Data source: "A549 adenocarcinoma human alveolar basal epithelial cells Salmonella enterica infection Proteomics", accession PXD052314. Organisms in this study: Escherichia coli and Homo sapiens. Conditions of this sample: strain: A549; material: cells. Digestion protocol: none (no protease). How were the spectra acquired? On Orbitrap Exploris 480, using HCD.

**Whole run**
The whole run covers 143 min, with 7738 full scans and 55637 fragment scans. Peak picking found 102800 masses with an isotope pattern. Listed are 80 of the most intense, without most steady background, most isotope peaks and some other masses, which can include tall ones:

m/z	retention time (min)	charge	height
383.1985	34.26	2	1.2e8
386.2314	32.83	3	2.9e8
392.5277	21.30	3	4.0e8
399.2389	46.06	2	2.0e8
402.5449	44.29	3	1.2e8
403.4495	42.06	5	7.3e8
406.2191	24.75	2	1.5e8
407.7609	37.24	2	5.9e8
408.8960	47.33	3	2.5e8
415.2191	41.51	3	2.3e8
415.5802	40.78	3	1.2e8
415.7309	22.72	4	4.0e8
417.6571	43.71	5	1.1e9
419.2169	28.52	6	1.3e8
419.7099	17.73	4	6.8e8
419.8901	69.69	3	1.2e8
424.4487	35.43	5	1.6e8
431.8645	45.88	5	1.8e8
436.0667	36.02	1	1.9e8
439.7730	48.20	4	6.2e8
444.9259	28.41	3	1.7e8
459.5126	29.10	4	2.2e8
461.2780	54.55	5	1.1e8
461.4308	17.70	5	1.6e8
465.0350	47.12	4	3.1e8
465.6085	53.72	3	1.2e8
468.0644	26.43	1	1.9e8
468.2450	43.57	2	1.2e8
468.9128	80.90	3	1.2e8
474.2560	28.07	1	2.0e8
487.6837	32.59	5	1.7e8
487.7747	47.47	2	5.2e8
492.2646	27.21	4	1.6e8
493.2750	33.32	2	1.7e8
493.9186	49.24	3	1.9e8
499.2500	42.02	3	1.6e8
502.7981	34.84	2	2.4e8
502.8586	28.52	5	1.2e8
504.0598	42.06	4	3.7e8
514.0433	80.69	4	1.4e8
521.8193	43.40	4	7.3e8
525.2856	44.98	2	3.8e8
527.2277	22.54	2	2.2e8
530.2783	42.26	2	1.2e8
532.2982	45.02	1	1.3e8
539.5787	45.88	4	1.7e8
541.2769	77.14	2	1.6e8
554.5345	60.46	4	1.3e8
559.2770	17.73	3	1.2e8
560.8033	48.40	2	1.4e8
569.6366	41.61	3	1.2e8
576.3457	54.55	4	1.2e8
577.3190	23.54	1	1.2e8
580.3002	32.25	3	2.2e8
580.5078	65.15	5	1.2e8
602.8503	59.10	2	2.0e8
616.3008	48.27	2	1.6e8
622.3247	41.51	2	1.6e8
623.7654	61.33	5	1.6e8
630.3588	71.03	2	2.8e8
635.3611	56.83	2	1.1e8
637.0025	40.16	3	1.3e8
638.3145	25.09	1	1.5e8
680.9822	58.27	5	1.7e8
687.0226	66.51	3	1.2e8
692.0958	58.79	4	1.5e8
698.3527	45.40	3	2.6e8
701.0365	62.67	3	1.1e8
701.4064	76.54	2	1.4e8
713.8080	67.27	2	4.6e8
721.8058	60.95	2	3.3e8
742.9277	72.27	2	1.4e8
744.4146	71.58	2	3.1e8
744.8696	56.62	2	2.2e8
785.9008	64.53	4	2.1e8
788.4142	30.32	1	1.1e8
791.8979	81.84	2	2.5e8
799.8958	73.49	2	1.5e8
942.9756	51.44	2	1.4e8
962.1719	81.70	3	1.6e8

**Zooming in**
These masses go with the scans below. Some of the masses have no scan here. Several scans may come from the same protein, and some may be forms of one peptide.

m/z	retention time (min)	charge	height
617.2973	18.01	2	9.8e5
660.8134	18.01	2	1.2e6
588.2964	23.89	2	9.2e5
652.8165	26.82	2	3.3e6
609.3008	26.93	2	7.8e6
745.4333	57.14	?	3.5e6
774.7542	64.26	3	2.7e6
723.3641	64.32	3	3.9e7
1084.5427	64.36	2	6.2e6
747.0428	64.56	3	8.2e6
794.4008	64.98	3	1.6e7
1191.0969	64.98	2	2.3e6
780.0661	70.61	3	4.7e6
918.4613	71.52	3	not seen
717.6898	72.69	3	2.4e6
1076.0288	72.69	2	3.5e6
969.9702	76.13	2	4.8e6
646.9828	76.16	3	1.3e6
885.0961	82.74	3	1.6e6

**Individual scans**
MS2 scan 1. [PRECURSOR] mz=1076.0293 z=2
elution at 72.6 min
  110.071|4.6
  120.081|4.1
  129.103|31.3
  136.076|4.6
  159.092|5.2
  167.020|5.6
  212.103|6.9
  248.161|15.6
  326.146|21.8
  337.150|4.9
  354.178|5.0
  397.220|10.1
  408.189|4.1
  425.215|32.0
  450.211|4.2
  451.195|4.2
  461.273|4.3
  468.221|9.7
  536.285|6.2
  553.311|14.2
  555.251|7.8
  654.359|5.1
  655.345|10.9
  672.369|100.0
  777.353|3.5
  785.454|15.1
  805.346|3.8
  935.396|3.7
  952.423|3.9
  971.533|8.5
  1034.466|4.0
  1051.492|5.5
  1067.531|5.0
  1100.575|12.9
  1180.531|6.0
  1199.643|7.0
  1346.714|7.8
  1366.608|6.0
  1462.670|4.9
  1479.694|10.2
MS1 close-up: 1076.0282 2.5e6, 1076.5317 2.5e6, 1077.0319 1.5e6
Proposed sequence: [Gln->pyro-Glu]-QNKNSSYFVEWIPNNVKT (prob. 99%)
Source protein: Tubulin beta chain (TUBB, P07437) (or a close relative)
Ions assigned: 120.081 imm(F); 136.076 imm(Y); 159.092 imm(W); 212.103 internal PN; 248.161 y2; 326.146 internal PNN; 337.150 b3-NH3; 354.178 b3; 425.215 internal PNNV; 450.211 b4-H2O; 451.195 b4-NH3; 461.273 y4; 468.221 b4; 553.311 internal PNNVK; 555.251 b5; 654.359 y6-H2O; 655.345 y6-NH3; 672.369 y6; 777.353 a7; 785.454 y7; 805.346 b7; 935.396 b8-NH3; 952.423 b8; 971.533 y8; 1034.466 b9-NH3; 1051.492 b9; 1100.575 y9; 1180.531 b10; 1199.643 y10; 1346.714 y11; 1366.608 b11; 1462.670 b12-NH3; 1479.694 b12

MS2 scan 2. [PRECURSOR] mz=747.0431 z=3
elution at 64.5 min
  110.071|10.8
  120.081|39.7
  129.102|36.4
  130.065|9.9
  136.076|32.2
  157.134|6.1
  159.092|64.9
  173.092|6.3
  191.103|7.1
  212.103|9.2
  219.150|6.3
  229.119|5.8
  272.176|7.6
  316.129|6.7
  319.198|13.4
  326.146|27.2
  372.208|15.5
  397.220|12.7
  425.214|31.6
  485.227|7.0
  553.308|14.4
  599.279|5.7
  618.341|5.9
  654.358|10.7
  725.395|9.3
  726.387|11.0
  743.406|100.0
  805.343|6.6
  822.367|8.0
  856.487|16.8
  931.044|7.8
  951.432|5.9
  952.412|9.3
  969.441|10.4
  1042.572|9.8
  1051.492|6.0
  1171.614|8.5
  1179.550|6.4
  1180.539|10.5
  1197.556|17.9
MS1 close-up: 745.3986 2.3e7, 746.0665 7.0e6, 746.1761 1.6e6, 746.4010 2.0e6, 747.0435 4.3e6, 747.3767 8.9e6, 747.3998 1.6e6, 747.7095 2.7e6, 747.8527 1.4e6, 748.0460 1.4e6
Proposed sequence: QNKNSSYFVEWIPNNVKTA (prob. 90%)
Source protein: Tubulin beta chain (TUBB, P07437) (or a close relative)
Ions assigned: 120.081 imm(F); 136.076 imm(Y); 159.092 imm(W); 173.092 y2-H2O; 191.103 y2; 212.103 internal PN; 229.119 internal VE; 316.129 internal EW; 319.198 y3; 326.146 internal PNN; 372.208 y7++; 425.214 internal PNNV; 485.227 b8++; 553.308 internal PNNVK; 599.279 b10++; 654.358 internal PNNVKT; 725.395 y7-H2O; 726.387 y7-NH3; 743.406 y7; 805.343 b7-NH3; 822.367 b7; 856.487 y8; 951.432 b8-H2O; 952.412 b8-NH3; 969.441 b8; 1042.572 y9; 1051.492 b9-NH3; 1171.614 y10; 1179.550 b10-H2O; 1180.539 b10-NH3; 1197.556 b10

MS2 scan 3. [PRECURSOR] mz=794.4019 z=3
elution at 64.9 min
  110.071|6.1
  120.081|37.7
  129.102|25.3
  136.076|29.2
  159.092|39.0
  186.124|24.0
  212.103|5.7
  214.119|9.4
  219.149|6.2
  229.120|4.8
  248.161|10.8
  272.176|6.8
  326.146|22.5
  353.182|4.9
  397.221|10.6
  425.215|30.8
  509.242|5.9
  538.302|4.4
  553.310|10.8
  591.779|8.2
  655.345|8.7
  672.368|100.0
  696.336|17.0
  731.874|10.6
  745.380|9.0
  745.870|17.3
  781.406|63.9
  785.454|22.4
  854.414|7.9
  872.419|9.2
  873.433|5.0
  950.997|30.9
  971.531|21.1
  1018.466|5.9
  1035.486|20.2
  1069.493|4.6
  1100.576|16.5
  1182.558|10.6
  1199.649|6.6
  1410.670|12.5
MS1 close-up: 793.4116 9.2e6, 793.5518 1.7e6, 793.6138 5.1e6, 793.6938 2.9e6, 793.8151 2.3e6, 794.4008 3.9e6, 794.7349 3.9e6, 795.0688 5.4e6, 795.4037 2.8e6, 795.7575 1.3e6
Relative to scan 1, the neutral mass is about 230.14 Da heavier. The peaks in common include that scan's y2, y6, y7, y8, y9 and y10. Shifted by that mass: that scan's b7 to 1035.486 (b9 here), b8 to 1182.558 (b10 here), b10 to 1410.670 (b12 here).
Proposed sequence: NVQNKNSSYFVEWIPNNVKT (prob. 90%)
Source protein: Tubulin beta chain (TUBB, P07437) (or a close relative)
Ions assigned: 120.081 imm(F); 136.076 imm(Y); 159.092 imm(W); 186.124 a2; 212.103 internal PN; 214.119 b2; 229.120 internal VE; 248.161 y2; 326.146 internal PNN; 397.221 internal WIP; 425.215 internal PNNV; 509.242 b9-H2O++; 553.310 internal PNNVK; 591.779 b10++; 655.345 y6-NH3; 672.368 y6; 785.454 y7; 854.414 b8-H2O; 872.419 b8; 971.531 y8; 1018.466 b9-NH3; 1035.486 b9; 1100.576 y9; 1182.558 b10; 1199.649 y10; 1410.670 b12

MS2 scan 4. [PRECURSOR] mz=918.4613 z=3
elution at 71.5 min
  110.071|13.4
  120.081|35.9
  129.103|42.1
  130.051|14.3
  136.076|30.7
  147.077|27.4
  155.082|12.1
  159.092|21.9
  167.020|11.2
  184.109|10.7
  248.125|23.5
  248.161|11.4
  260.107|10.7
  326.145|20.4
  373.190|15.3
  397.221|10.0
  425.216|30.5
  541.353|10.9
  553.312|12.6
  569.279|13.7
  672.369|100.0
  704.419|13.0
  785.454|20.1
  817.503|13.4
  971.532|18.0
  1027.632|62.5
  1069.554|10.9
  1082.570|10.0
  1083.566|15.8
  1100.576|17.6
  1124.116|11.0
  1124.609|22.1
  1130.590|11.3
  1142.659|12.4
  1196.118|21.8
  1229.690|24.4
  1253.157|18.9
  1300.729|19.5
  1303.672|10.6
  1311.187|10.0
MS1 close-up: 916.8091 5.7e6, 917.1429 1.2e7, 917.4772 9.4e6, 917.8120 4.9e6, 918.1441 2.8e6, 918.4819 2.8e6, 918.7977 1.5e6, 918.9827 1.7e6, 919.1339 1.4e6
Against scan 3, the neutral mass is about 372.18 Da heavier. Recurring here: scan 3's y2, y6, y7, y8 and y9.
Proposed sequence: QMLNVQNKNSSYFVEWIPNNVKT (prob. 90%)
Source protein: Tubulin beta chain (TUBB, P07437) (or a close relative)
Ions assigned: 120.081 imm(F); 136.076 imm(Y); 159.092 imm(W); 248.161 y2; 260.107 b2; 326.145 internal PNN; 373.190 b3; 397.221 internal WIP; 425.216 internal PNNV; 553.312 internal PNNVK; 569.279 b5-NH3; 672.369 y6; 785.454 y7; 971.532 y8; 1082.570 y9-H2O; 1100.576 y9
Likely interfering peptide: ATESFASDPILYRPVAV (2+, m/z 918.48): 1027.632 y9; 1142.659 y10; 1229.690 y11; 1300.729 y12

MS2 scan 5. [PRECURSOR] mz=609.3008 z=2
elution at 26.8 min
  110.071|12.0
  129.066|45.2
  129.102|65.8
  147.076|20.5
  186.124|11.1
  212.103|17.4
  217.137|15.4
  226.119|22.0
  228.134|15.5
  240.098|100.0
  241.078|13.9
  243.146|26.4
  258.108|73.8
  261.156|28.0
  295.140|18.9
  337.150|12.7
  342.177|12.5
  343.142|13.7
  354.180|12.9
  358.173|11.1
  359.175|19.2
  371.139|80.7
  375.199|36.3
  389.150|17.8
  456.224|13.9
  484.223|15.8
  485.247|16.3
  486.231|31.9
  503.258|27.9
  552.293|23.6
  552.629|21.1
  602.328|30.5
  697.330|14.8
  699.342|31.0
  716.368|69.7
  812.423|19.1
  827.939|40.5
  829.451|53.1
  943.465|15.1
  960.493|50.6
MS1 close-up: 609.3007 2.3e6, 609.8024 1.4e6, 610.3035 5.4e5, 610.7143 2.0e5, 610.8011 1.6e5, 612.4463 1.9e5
Proposed sequence: EQMLNVQNKN (prob. 99%)
Source protein: Tubulin beta chain (TUBB, P07437) (or a close relative)
Ions assigned: 228.134 internal LN; 240.098 b2-H2O; 243.146 y2-H2O; 258.108 b2; 261.156 y2; 342.177 internal NVQ; 358.173 y3-NH3; 359.175 internal MLN; 371.139 b3-H2O; 375.199 y3; 389.150 b3; 456.224 internal NVQN; 484.223 b4-H2O; 485.247 y4-H2O; 486.231 y4-NH3; 503.258 y4; 602.328 y5; 697.330 b6-H2O; 699.342 y6-NH3; 716.368 y6; 812.423 y7-NH3; 829.451 y7; 943.465 y8-NH3; 960.493 y8

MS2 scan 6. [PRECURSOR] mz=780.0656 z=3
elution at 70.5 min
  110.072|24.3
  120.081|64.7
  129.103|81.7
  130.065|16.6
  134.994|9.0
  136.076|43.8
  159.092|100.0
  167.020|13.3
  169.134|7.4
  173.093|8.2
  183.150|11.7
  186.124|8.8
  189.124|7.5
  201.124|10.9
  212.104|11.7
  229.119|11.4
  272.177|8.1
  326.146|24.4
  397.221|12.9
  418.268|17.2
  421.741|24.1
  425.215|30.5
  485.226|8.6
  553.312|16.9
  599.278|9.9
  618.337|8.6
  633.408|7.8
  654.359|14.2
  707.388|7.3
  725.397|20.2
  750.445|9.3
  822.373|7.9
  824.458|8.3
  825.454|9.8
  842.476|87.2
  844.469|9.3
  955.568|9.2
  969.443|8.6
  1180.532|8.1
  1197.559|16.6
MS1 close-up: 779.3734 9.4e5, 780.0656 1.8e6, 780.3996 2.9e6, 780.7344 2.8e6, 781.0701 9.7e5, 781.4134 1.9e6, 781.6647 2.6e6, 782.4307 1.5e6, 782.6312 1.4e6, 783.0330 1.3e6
Compared with scan 2, this peptide measures about 99.07 Da heavier. Recurring here: that scan's b7, b8, b8++, b10 and b10++. Moved by the same mass, divided by the ion's charge: that scan's y3 to 418.268 (y4 here), y7 to 842.476 (y8 here), y7++ to 421.741 (y8++ here), y8 to 955.568 (y9 here).
Proposed sequence: QNKNSSYFVEWIPNNVKTAV (prob. 90%)
Source protein: Tubulin beta chain (TUBB, P07437) (or a close relative)
Ions assigned: 120.081 imm(F); 136.076 imm(Y); 159.092 imm(W); 173.093 internal TA; 189.124 y2; 201.124 y4-NH3++; 212.104 internal PN; 229.119 internal VE; 326.146 internal PNN; 418.268 y4; 421.741 y8++; 425.215 internal PNNV; 485.226 b8++; 553.312 internal PNNVK; 599.278 b10++; 654.359 internal PNNVKT; 822.373 b7; 824.458 y8-H2O; 825.454 y8-NH3; 842.476 y8; 955.568 y9; 969.443 b8; 1180.532 b10-NH3; 1197.559 b10

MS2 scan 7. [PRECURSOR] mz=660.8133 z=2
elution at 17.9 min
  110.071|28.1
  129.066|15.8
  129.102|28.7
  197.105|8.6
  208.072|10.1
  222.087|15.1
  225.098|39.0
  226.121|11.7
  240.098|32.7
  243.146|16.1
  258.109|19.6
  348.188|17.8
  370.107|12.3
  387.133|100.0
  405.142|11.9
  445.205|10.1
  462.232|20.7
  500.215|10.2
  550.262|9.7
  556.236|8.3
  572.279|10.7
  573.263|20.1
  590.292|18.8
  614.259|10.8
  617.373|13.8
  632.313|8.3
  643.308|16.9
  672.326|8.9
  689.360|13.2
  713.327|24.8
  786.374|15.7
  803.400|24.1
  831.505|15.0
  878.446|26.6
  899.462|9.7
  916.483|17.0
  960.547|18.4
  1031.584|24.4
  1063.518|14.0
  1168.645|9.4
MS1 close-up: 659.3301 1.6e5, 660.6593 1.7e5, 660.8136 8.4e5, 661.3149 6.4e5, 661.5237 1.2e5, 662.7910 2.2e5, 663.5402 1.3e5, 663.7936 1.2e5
Proposed sequence: EQM[Oxidation]LNVQNKNS (prob. 99%)
Source protein: Tubulin beta chain (TUBB, P07437) (or a close relative)
Ions assigned: 240.098 b2-H2O; 243.146 internal NK; 258.109 b2; 348.188 y3; 387.133 b3-H2O; 405.142 b3; 445.205 y4-NH3; 462.232 y4; 500.215 b4-H2O; 572.279 y5-H2O; 573.263 y5-NH3; 590.292 y5; 614.259 b5-H2O; 672.326 y6-NH3; 689.360 y6; 713.327 b6-H2O; 786.374 y7-NH3; 803.400 y7; 899.462 y8-NH3; 916.483 y8; 1063.518 y9
Likely interfering peptide: SHGTHEYHAETIKNVRT (3+, m/z 660.66): 225.098 b2; 617.373 y5; 831.505 y7; 960.547 y8; 1031.584 y9; 1168.645 y10

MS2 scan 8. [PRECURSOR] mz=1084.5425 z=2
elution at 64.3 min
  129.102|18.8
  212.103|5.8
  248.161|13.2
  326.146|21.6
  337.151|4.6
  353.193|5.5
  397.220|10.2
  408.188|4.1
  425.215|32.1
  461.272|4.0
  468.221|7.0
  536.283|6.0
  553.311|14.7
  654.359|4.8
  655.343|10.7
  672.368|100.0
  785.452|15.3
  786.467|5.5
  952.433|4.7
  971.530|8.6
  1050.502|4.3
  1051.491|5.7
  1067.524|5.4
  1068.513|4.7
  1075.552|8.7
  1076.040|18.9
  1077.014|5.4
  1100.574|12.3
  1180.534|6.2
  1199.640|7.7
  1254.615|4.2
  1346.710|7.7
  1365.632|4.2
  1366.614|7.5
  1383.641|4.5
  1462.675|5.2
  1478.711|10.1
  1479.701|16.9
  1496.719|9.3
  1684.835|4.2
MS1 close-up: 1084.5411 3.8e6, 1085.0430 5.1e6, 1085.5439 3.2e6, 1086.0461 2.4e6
Relative to scan 1, the neutral mass is about 17.03 Da heavier. Recurring here: that scan's y2, y4, y6, y7, y8, y9, y10 and y11. Shifted by that mass: scan 1's b9 to 1068.513, b11 to 1383.641, b12 to 1496.719.
Proposed sequence: QNKNSSYFVEWIPNNVKT (prob. 90%)
Source protein: Tubulin beta chain (TUBB, P07437) (or a close relative)
Ions assigned: 212.103 internal PN; 248.161 y2; 326.146 internal PNN; 353.193 b3-H2O; 425.215 internal PNNV; 461.272 y4; 468.221 b4-NH3; 553.311 internal PNNVK; 654.359 y6-H2O; 655.343 y6-NH3; 672.368 y6; 785.452 y7; 971.530 y8; 1050.502 b9-H2O; 1051.491 b9-NH3; 1068.513 b9; 1076.040 parent-NH3++; 1100.574 y9; 1180.534 b10-NH3; 1199.640 y10; 1346.710 y11; 1365.632 b11-H2O; 1366.614 b11-NH3; 1383.641 b11; 1478.711 b12-H2O; 1479.701 b12-NH3; 1496.719 b12

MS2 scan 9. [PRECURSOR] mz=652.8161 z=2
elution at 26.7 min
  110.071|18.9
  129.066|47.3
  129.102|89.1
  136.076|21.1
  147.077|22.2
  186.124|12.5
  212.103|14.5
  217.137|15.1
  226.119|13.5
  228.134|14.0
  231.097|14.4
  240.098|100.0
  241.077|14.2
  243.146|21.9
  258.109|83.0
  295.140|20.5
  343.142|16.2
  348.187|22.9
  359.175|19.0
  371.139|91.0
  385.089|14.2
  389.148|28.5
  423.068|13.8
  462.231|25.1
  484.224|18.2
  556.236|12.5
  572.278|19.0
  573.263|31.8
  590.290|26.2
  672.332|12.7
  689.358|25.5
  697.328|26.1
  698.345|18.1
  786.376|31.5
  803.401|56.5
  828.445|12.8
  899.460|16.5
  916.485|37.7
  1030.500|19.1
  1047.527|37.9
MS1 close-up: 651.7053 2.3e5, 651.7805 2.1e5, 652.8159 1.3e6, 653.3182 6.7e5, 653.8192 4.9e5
Relative to scan 7, the neutral mass is about 15.99 Da lighter. Recurring here: scan 7's b2, y3, y4, y5, y6, y7 and y8. Shifted by that mass: that scan's b3 to 389.148, y9 to 1047.527.
Proposed sequence: EQMLNVQNKNS (prob. 99%)
Source protein: Tubulin beta chain (TUBB, P07437) (or a close relative)
Ions assigned: 228.134 internal LN; 240.098 b2-H2O; 243.146 internal NK; 258.109 b2; 348.187 y3; 359.175 internal MLN; 371.139 b3-H2O; 389.148 b3; 462.231 y4; 484.224 b4-H2O; 572.278 y5-H2O; 573.263 y5-NH3; 590.290 y5; 672.332 y6-NH3; 689.358 y6; 697.328 b6-H2O; 786.376 y7-NH3; 803.401 y7; 899.460 y8-NH3; 916.485 y8; 1030.500 y9-NH3; 1047.527 y9

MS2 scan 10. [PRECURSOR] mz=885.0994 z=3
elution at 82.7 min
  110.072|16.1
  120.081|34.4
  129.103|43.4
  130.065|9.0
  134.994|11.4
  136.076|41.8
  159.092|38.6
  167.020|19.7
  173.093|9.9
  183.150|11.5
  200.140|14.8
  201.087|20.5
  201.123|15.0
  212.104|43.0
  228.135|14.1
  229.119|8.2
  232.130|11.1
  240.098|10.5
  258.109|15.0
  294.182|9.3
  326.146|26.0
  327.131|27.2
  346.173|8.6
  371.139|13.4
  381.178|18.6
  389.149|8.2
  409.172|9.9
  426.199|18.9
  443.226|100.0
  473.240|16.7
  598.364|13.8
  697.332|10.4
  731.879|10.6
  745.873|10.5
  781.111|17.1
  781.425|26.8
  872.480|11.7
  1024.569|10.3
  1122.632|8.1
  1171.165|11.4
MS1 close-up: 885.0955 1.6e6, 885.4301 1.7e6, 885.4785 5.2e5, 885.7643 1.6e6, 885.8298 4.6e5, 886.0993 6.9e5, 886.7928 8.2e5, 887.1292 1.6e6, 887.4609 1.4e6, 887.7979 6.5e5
Proposed sequence: EQMLNVQNKNSSYFVEWIPNNV (prob. 60%)
Source protein: Tubulin beta chain (TUBB, P07437) (or a close relative), if the peptide is right
Ions assigned: 120.081 imm(F); 136.076 imm(Y); 159.092 imm(W); 200.140 internal LN-CO; 201.123 internal VE-CO; 212.104 internal PN; 228.135 internal LN; 229.119 internal VE; 232.130 y2; 240.098 b2-H2O; 258.109 b2; 326.146 internal PNN; 346.173 y3; 371.139 b3-H2O; 389.149 b3; 426.199 y4-NH3; 443.226 y4; 697.332 b6-H2O

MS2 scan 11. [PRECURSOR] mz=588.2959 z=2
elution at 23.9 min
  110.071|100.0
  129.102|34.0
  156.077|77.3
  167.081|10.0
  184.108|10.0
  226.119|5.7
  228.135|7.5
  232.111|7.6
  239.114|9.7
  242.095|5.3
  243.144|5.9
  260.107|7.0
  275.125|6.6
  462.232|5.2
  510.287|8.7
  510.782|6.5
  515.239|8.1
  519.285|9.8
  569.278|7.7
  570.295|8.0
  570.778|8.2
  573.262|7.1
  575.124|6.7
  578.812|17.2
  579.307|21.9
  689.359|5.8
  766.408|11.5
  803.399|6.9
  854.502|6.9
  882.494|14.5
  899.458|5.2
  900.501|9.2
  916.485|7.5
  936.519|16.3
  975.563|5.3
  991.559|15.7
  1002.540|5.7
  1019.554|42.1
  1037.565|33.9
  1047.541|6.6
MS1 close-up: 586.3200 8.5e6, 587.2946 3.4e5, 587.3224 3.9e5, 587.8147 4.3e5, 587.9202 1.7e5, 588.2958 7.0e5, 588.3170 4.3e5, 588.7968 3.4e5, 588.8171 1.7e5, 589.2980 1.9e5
Compared with scan 9, the neutral mass is about 129.04 Da lighter. Shared peaks include scan 9's y4, y6, y7 and y8. Shifted by that mass: scan 9's b3 to 260.107 (b2 here).
Proposed sequence: QMLNVQNKNS (prob. 90%)
Source protein: Tubulin beta chain (TUBB, P07437) (or a close relative)
Ions assigned: 232.111 a2; 242.095 b2-H2O; 260.107 b2; 462.232 y4; 569.278 b5-NH3; 573.262 y5-NH3; 689.359 y6; 803.399 y7; 899.458 y8-NH3; 916.485 y8
Likely interfering peptide: HTNLRLFHH (2+, m/z 587.82): 156.077 y1; 239.114 b2; 882.494 b7; 936.519 y7; 1019.554 b8; 1037.565 y8

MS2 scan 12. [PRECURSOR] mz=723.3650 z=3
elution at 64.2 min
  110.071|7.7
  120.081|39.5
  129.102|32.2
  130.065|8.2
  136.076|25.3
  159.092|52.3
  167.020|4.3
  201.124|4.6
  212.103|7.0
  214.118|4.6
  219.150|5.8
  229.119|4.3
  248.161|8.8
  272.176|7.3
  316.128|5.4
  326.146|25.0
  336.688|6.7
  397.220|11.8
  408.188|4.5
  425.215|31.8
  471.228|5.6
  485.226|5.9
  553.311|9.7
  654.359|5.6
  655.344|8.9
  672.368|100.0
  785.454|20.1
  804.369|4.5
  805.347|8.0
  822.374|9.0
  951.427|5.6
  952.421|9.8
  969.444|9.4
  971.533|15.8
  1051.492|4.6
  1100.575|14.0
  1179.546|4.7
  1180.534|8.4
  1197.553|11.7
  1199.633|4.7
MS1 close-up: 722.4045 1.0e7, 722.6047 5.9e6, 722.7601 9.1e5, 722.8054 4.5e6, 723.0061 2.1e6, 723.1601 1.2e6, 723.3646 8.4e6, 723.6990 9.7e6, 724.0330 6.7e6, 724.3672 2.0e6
The same neutral mass as scan 8, in a different charge state and at about the same time. Recurring here: scan 8's y2, y6, y7, y8, y9 and y10.
Proposed sequence: QNKNSSYFVEWIPNNVKT (prob. 90%)
Source protein: Tubulin beta chain (TUBB, P07437) (or a close relative)
Ions assigned: 120.081 imm(F); 136.076 imm(Y); 159.092 imm(W); 201.124 internal VE-CO; 212.103 internal PN; 214.118 internal NV; 229.119 internal VE; 248.161 y2; 316.128 internal EW; 326.146 internal PNN; 336.688 y6++; 425.215 internal PNNV; 485.226 b8++; 553.311 internal PNNVK; 654.359 y6-H2O; 655.344 y6-NH3; 672.368 y6; 785.454 y7; 804.369 b7-H2O; 805.347 b7-NH3; 822.374 b7; 951.427 b8-H2O; 952.421 b8-NH3; 969.444 b8; 971.533 y8; 1051.492 b9-NH3; 1100.575 y9; 1179.546 b10-H2O; 1180.534 b10-NH3; 1197.553 b10; 1199.633 y10

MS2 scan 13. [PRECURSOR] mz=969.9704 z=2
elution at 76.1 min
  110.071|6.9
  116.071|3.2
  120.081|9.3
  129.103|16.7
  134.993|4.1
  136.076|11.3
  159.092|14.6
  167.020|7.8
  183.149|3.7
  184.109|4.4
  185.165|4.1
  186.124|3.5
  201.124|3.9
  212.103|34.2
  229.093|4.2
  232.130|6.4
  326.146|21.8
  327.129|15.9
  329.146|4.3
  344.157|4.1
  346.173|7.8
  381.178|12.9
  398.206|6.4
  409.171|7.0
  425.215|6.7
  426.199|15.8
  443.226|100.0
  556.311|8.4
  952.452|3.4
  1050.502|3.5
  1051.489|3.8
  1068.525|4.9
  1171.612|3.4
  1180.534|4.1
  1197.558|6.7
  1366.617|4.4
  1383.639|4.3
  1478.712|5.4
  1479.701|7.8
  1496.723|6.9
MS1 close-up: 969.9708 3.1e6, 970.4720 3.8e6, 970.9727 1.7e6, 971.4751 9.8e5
Against scan 8, this peptide measures about 229.14 Da lighter. The peaks in common include scan 8's b9, b11 and b12. Moved by the same mass: scan 8's y4 to 232.130 (y2 here), y6 to 443.226 (y4 here), y7 to 556.311 (y5 here).
Proposed sequence: QNKNSSYFVEWIPNNV (prob. 90%)
Source protein: Tubulin beta chain (TUBB, P07437) (or a close relative)
Ions assigned: 120.081 imm(F); 136.076 imm(Y); 159.092 imm(W); 184.109 internal PN-CO; 212.103 internal PN; 229.093 internal NN; 232.130 y2; 326.146 internal PNN; 329.146 y3-NH3; 346.173 y3; 425.215 y4-H2O; 426.199 y4-NH3; 443.226 y4; 556.311 y5; 1050.502 b9-H2O; 1051.489 b9-NH3; 1068.525 b9; 1180.534 b10-NH3; 1197.558 b10; 1366.617 b11-NH3; 1383.639 b11; 1478.712 b12-H2O; 1479.701 b12-NH3; 1496.723 b12

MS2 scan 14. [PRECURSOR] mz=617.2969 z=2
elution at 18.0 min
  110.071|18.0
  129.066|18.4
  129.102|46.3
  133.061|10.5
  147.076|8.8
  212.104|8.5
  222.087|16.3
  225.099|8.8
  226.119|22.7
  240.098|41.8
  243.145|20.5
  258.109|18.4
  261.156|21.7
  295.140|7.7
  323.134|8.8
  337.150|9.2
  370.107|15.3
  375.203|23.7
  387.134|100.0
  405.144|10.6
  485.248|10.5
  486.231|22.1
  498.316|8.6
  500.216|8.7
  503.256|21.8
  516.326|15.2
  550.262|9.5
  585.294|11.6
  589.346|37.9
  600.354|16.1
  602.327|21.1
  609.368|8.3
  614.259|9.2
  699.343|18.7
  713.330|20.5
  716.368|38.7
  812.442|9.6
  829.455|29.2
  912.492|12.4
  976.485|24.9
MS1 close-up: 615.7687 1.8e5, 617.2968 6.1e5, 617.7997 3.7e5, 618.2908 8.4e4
Against scan 5, this peptide measures about 15.99 Da heavier. Shared peaks include that scan's b2, y2, y3, y4, y5, y6 and y7. Moved by the same mass: that scan's b3 to 405.144, y8 to 976.485.
Proposed sequence: EQM[Oxidation]LNVQNKN (prob. 99%)
Source protein: Tubulin beta chain (TUBB, P07437) (or a close relative)
Ions assigned: 133.061 y1; 240.098 b2-H2O; 243.145 y2-H2O; 258.109 b2; 261.156 y2; 375.203 y3; 387.134 b3-H2O; 405.144 b3; 485.248 y4-H2O; 486.231 y4-NH3; 500.216 b4-H2O; 503.256 y4; 585.294 y5-NH3; 602.327 y5; 614.259 b5-H2O; 699.343 y6-NH3; 713.330 b6-H2O; 716.368 y6; 829.455 y7; 912.492 y8-CH4SO; 976.485 y8

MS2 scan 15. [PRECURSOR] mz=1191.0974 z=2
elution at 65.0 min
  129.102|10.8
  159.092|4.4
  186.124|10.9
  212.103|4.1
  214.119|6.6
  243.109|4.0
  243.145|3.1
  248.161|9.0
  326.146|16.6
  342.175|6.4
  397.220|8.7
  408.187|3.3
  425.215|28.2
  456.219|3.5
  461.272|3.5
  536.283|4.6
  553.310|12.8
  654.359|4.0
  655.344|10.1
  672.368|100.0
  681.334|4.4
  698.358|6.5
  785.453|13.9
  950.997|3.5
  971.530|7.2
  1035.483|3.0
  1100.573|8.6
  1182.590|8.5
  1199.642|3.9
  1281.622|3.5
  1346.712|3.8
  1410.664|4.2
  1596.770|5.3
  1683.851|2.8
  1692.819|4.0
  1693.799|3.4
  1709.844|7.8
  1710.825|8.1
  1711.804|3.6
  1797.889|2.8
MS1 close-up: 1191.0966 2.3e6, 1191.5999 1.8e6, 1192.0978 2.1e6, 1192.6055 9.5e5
The same neutral mass as scan 3, at another charge and at about the same time. The peaks in common include scan 3's b9, b12, y2, y6, y7, y8, y9 and y10.
Proposed sequence: NVQNKNSSYFVEWIPNNVKT (prob. 99%)
Source protein: Tubulin beta chain (TUBB, P07437) (or a close relative)
Ions assigned: 159.092 imm(W); 186.124 a2; 212.103 internal PN; 214.119 b2; 243.109 internal QN; 243.145 internal NK; 248.161 y2; 326.146 internal PNN; 342.175 b3; 425.215 internal PNNV; 456.219 b4; 461.272 y4; 553.310 internal PNNVK; 654.359 y6-H2O; 655.344 y6-NH3; 672.368 y6; 681.334 b6-NH3; 698.358 b6; 785.453 y7; 971.530 y8; 1035.483 b9; 1100.573 y9; 1182.590 parent-NH3++; 1199.642 y10; 1281.622 b11; 1346.712 y11; 1410.664 b12; 1683.851 y14; 1709.844 b14; 1797.889 y15

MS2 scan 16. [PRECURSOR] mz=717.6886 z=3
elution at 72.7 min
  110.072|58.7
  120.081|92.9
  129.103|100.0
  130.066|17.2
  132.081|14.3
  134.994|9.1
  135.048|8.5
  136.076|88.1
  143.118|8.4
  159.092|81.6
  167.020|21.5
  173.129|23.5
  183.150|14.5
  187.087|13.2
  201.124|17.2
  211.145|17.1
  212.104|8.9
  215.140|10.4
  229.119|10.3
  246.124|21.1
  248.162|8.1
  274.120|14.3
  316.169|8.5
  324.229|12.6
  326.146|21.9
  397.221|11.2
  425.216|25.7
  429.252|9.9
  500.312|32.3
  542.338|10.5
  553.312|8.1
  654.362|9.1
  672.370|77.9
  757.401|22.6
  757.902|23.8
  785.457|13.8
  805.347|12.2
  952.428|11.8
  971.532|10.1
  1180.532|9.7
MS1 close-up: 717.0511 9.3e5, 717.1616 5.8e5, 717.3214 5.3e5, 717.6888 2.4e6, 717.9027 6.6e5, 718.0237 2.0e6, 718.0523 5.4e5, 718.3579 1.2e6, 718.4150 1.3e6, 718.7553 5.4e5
Same neutral mass as scan 1, at another charge and at about the same time. Shared peaks include scan 1's b7, b8, b10, y2, y6, y7 and y8.
Proposed sequence: [Gln->pyro-Glu]-QNKNSSYFVEWIPNNVKT (prob. 90%)
Source protein: Tubulin beta chain (TUBB, P07437) (or a close relative)
Ions assigned: 120.081 imm(F); 136.076 imm(Y); 159.092 imm(W); 183.150 internal IP-CO; 201.124 internal VE-CO; 211.145 internal IP; 212.104 internal PN; 229.119 internal VE; 248.162 y2; 326.146 internal PNN; 425.216 internal PNNV; 553.312 internal PNNVK; 654.362 y6-H2O; 672.370 y6; 785.457 y7; 805.347 b7; 952.428 b8; 971.532 y8; 1180.532 b10

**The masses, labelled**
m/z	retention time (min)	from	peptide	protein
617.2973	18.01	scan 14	EQM[Oxidation]LNVQNKN	TUBB (or a close relative)
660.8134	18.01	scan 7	EQM[Oxidation]LNVQNKNS	TUBB (or a close relative)
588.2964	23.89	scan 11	QMLNVQNKNS	TUBB (or a close relative)
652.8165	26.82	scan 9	EQMLNVQNKNS	TUBB (or a close relative)
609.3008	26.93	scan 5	EQMLNVQNKN	TUBB (or a close relative)
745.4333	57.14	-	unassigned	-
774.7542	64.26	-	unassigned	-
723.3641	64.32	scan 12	QNKNSSYFVEWIPNNVKT	TUBB (or a close relative)
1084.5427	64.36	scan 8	QNKNSSYFVEWIPNNVKT	TUBB (or a close relative)
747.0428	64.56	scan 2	QNKNSSYFVEWIPNNVKTA	TUBB (or a close relative)
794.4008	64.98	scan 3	NVQNKNSSYFVEWIPNNVKT	TUBB (or a close relative)
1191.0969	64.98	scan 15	NVQNKNSSYFVEWIPNNVKT	TUBB (or a close relative)
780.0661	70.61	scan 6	QNKNSSYFVEWIPNNVKTAV	TUBB (or a close relative)
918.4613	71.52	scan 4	QMLNVQNKNSSYFVEWIPNNVKT	TUBB (or a close relative)
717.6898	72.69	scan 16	[Gln->pyro-Glu]-QNKNSSYFVEWIPNNVKT	TUBB (or a close relative)
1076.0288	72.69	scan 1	[Gln->pyro-Glu]-QNKNSSYFVEWIPNNVKT	TUBB (or a close relative)
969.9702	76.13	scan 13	QNKNSSYFVEWIPNNV	TUBB (or a close relative)
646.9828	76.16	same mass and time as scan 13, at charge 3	QNKNSSYFVEWIPNNV	TUBB (or a close relative)
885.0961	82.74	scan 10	EQMLNVQNKNSSYFVEWIPNNV (uncertain)	TUBB (or a close relative), if the peptide is right

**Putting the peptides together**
- Scans 1, 2, 3, 4, 5, 6, 7, 8, 9, 11, 12, 13, 14, 15 and 16: 9 peptides of Tubulin beta chain (TUBB, P07437). These scans cover residues 328-353 of its 444 residues. Each could also come from a close relative. Scan 10 may belong here too.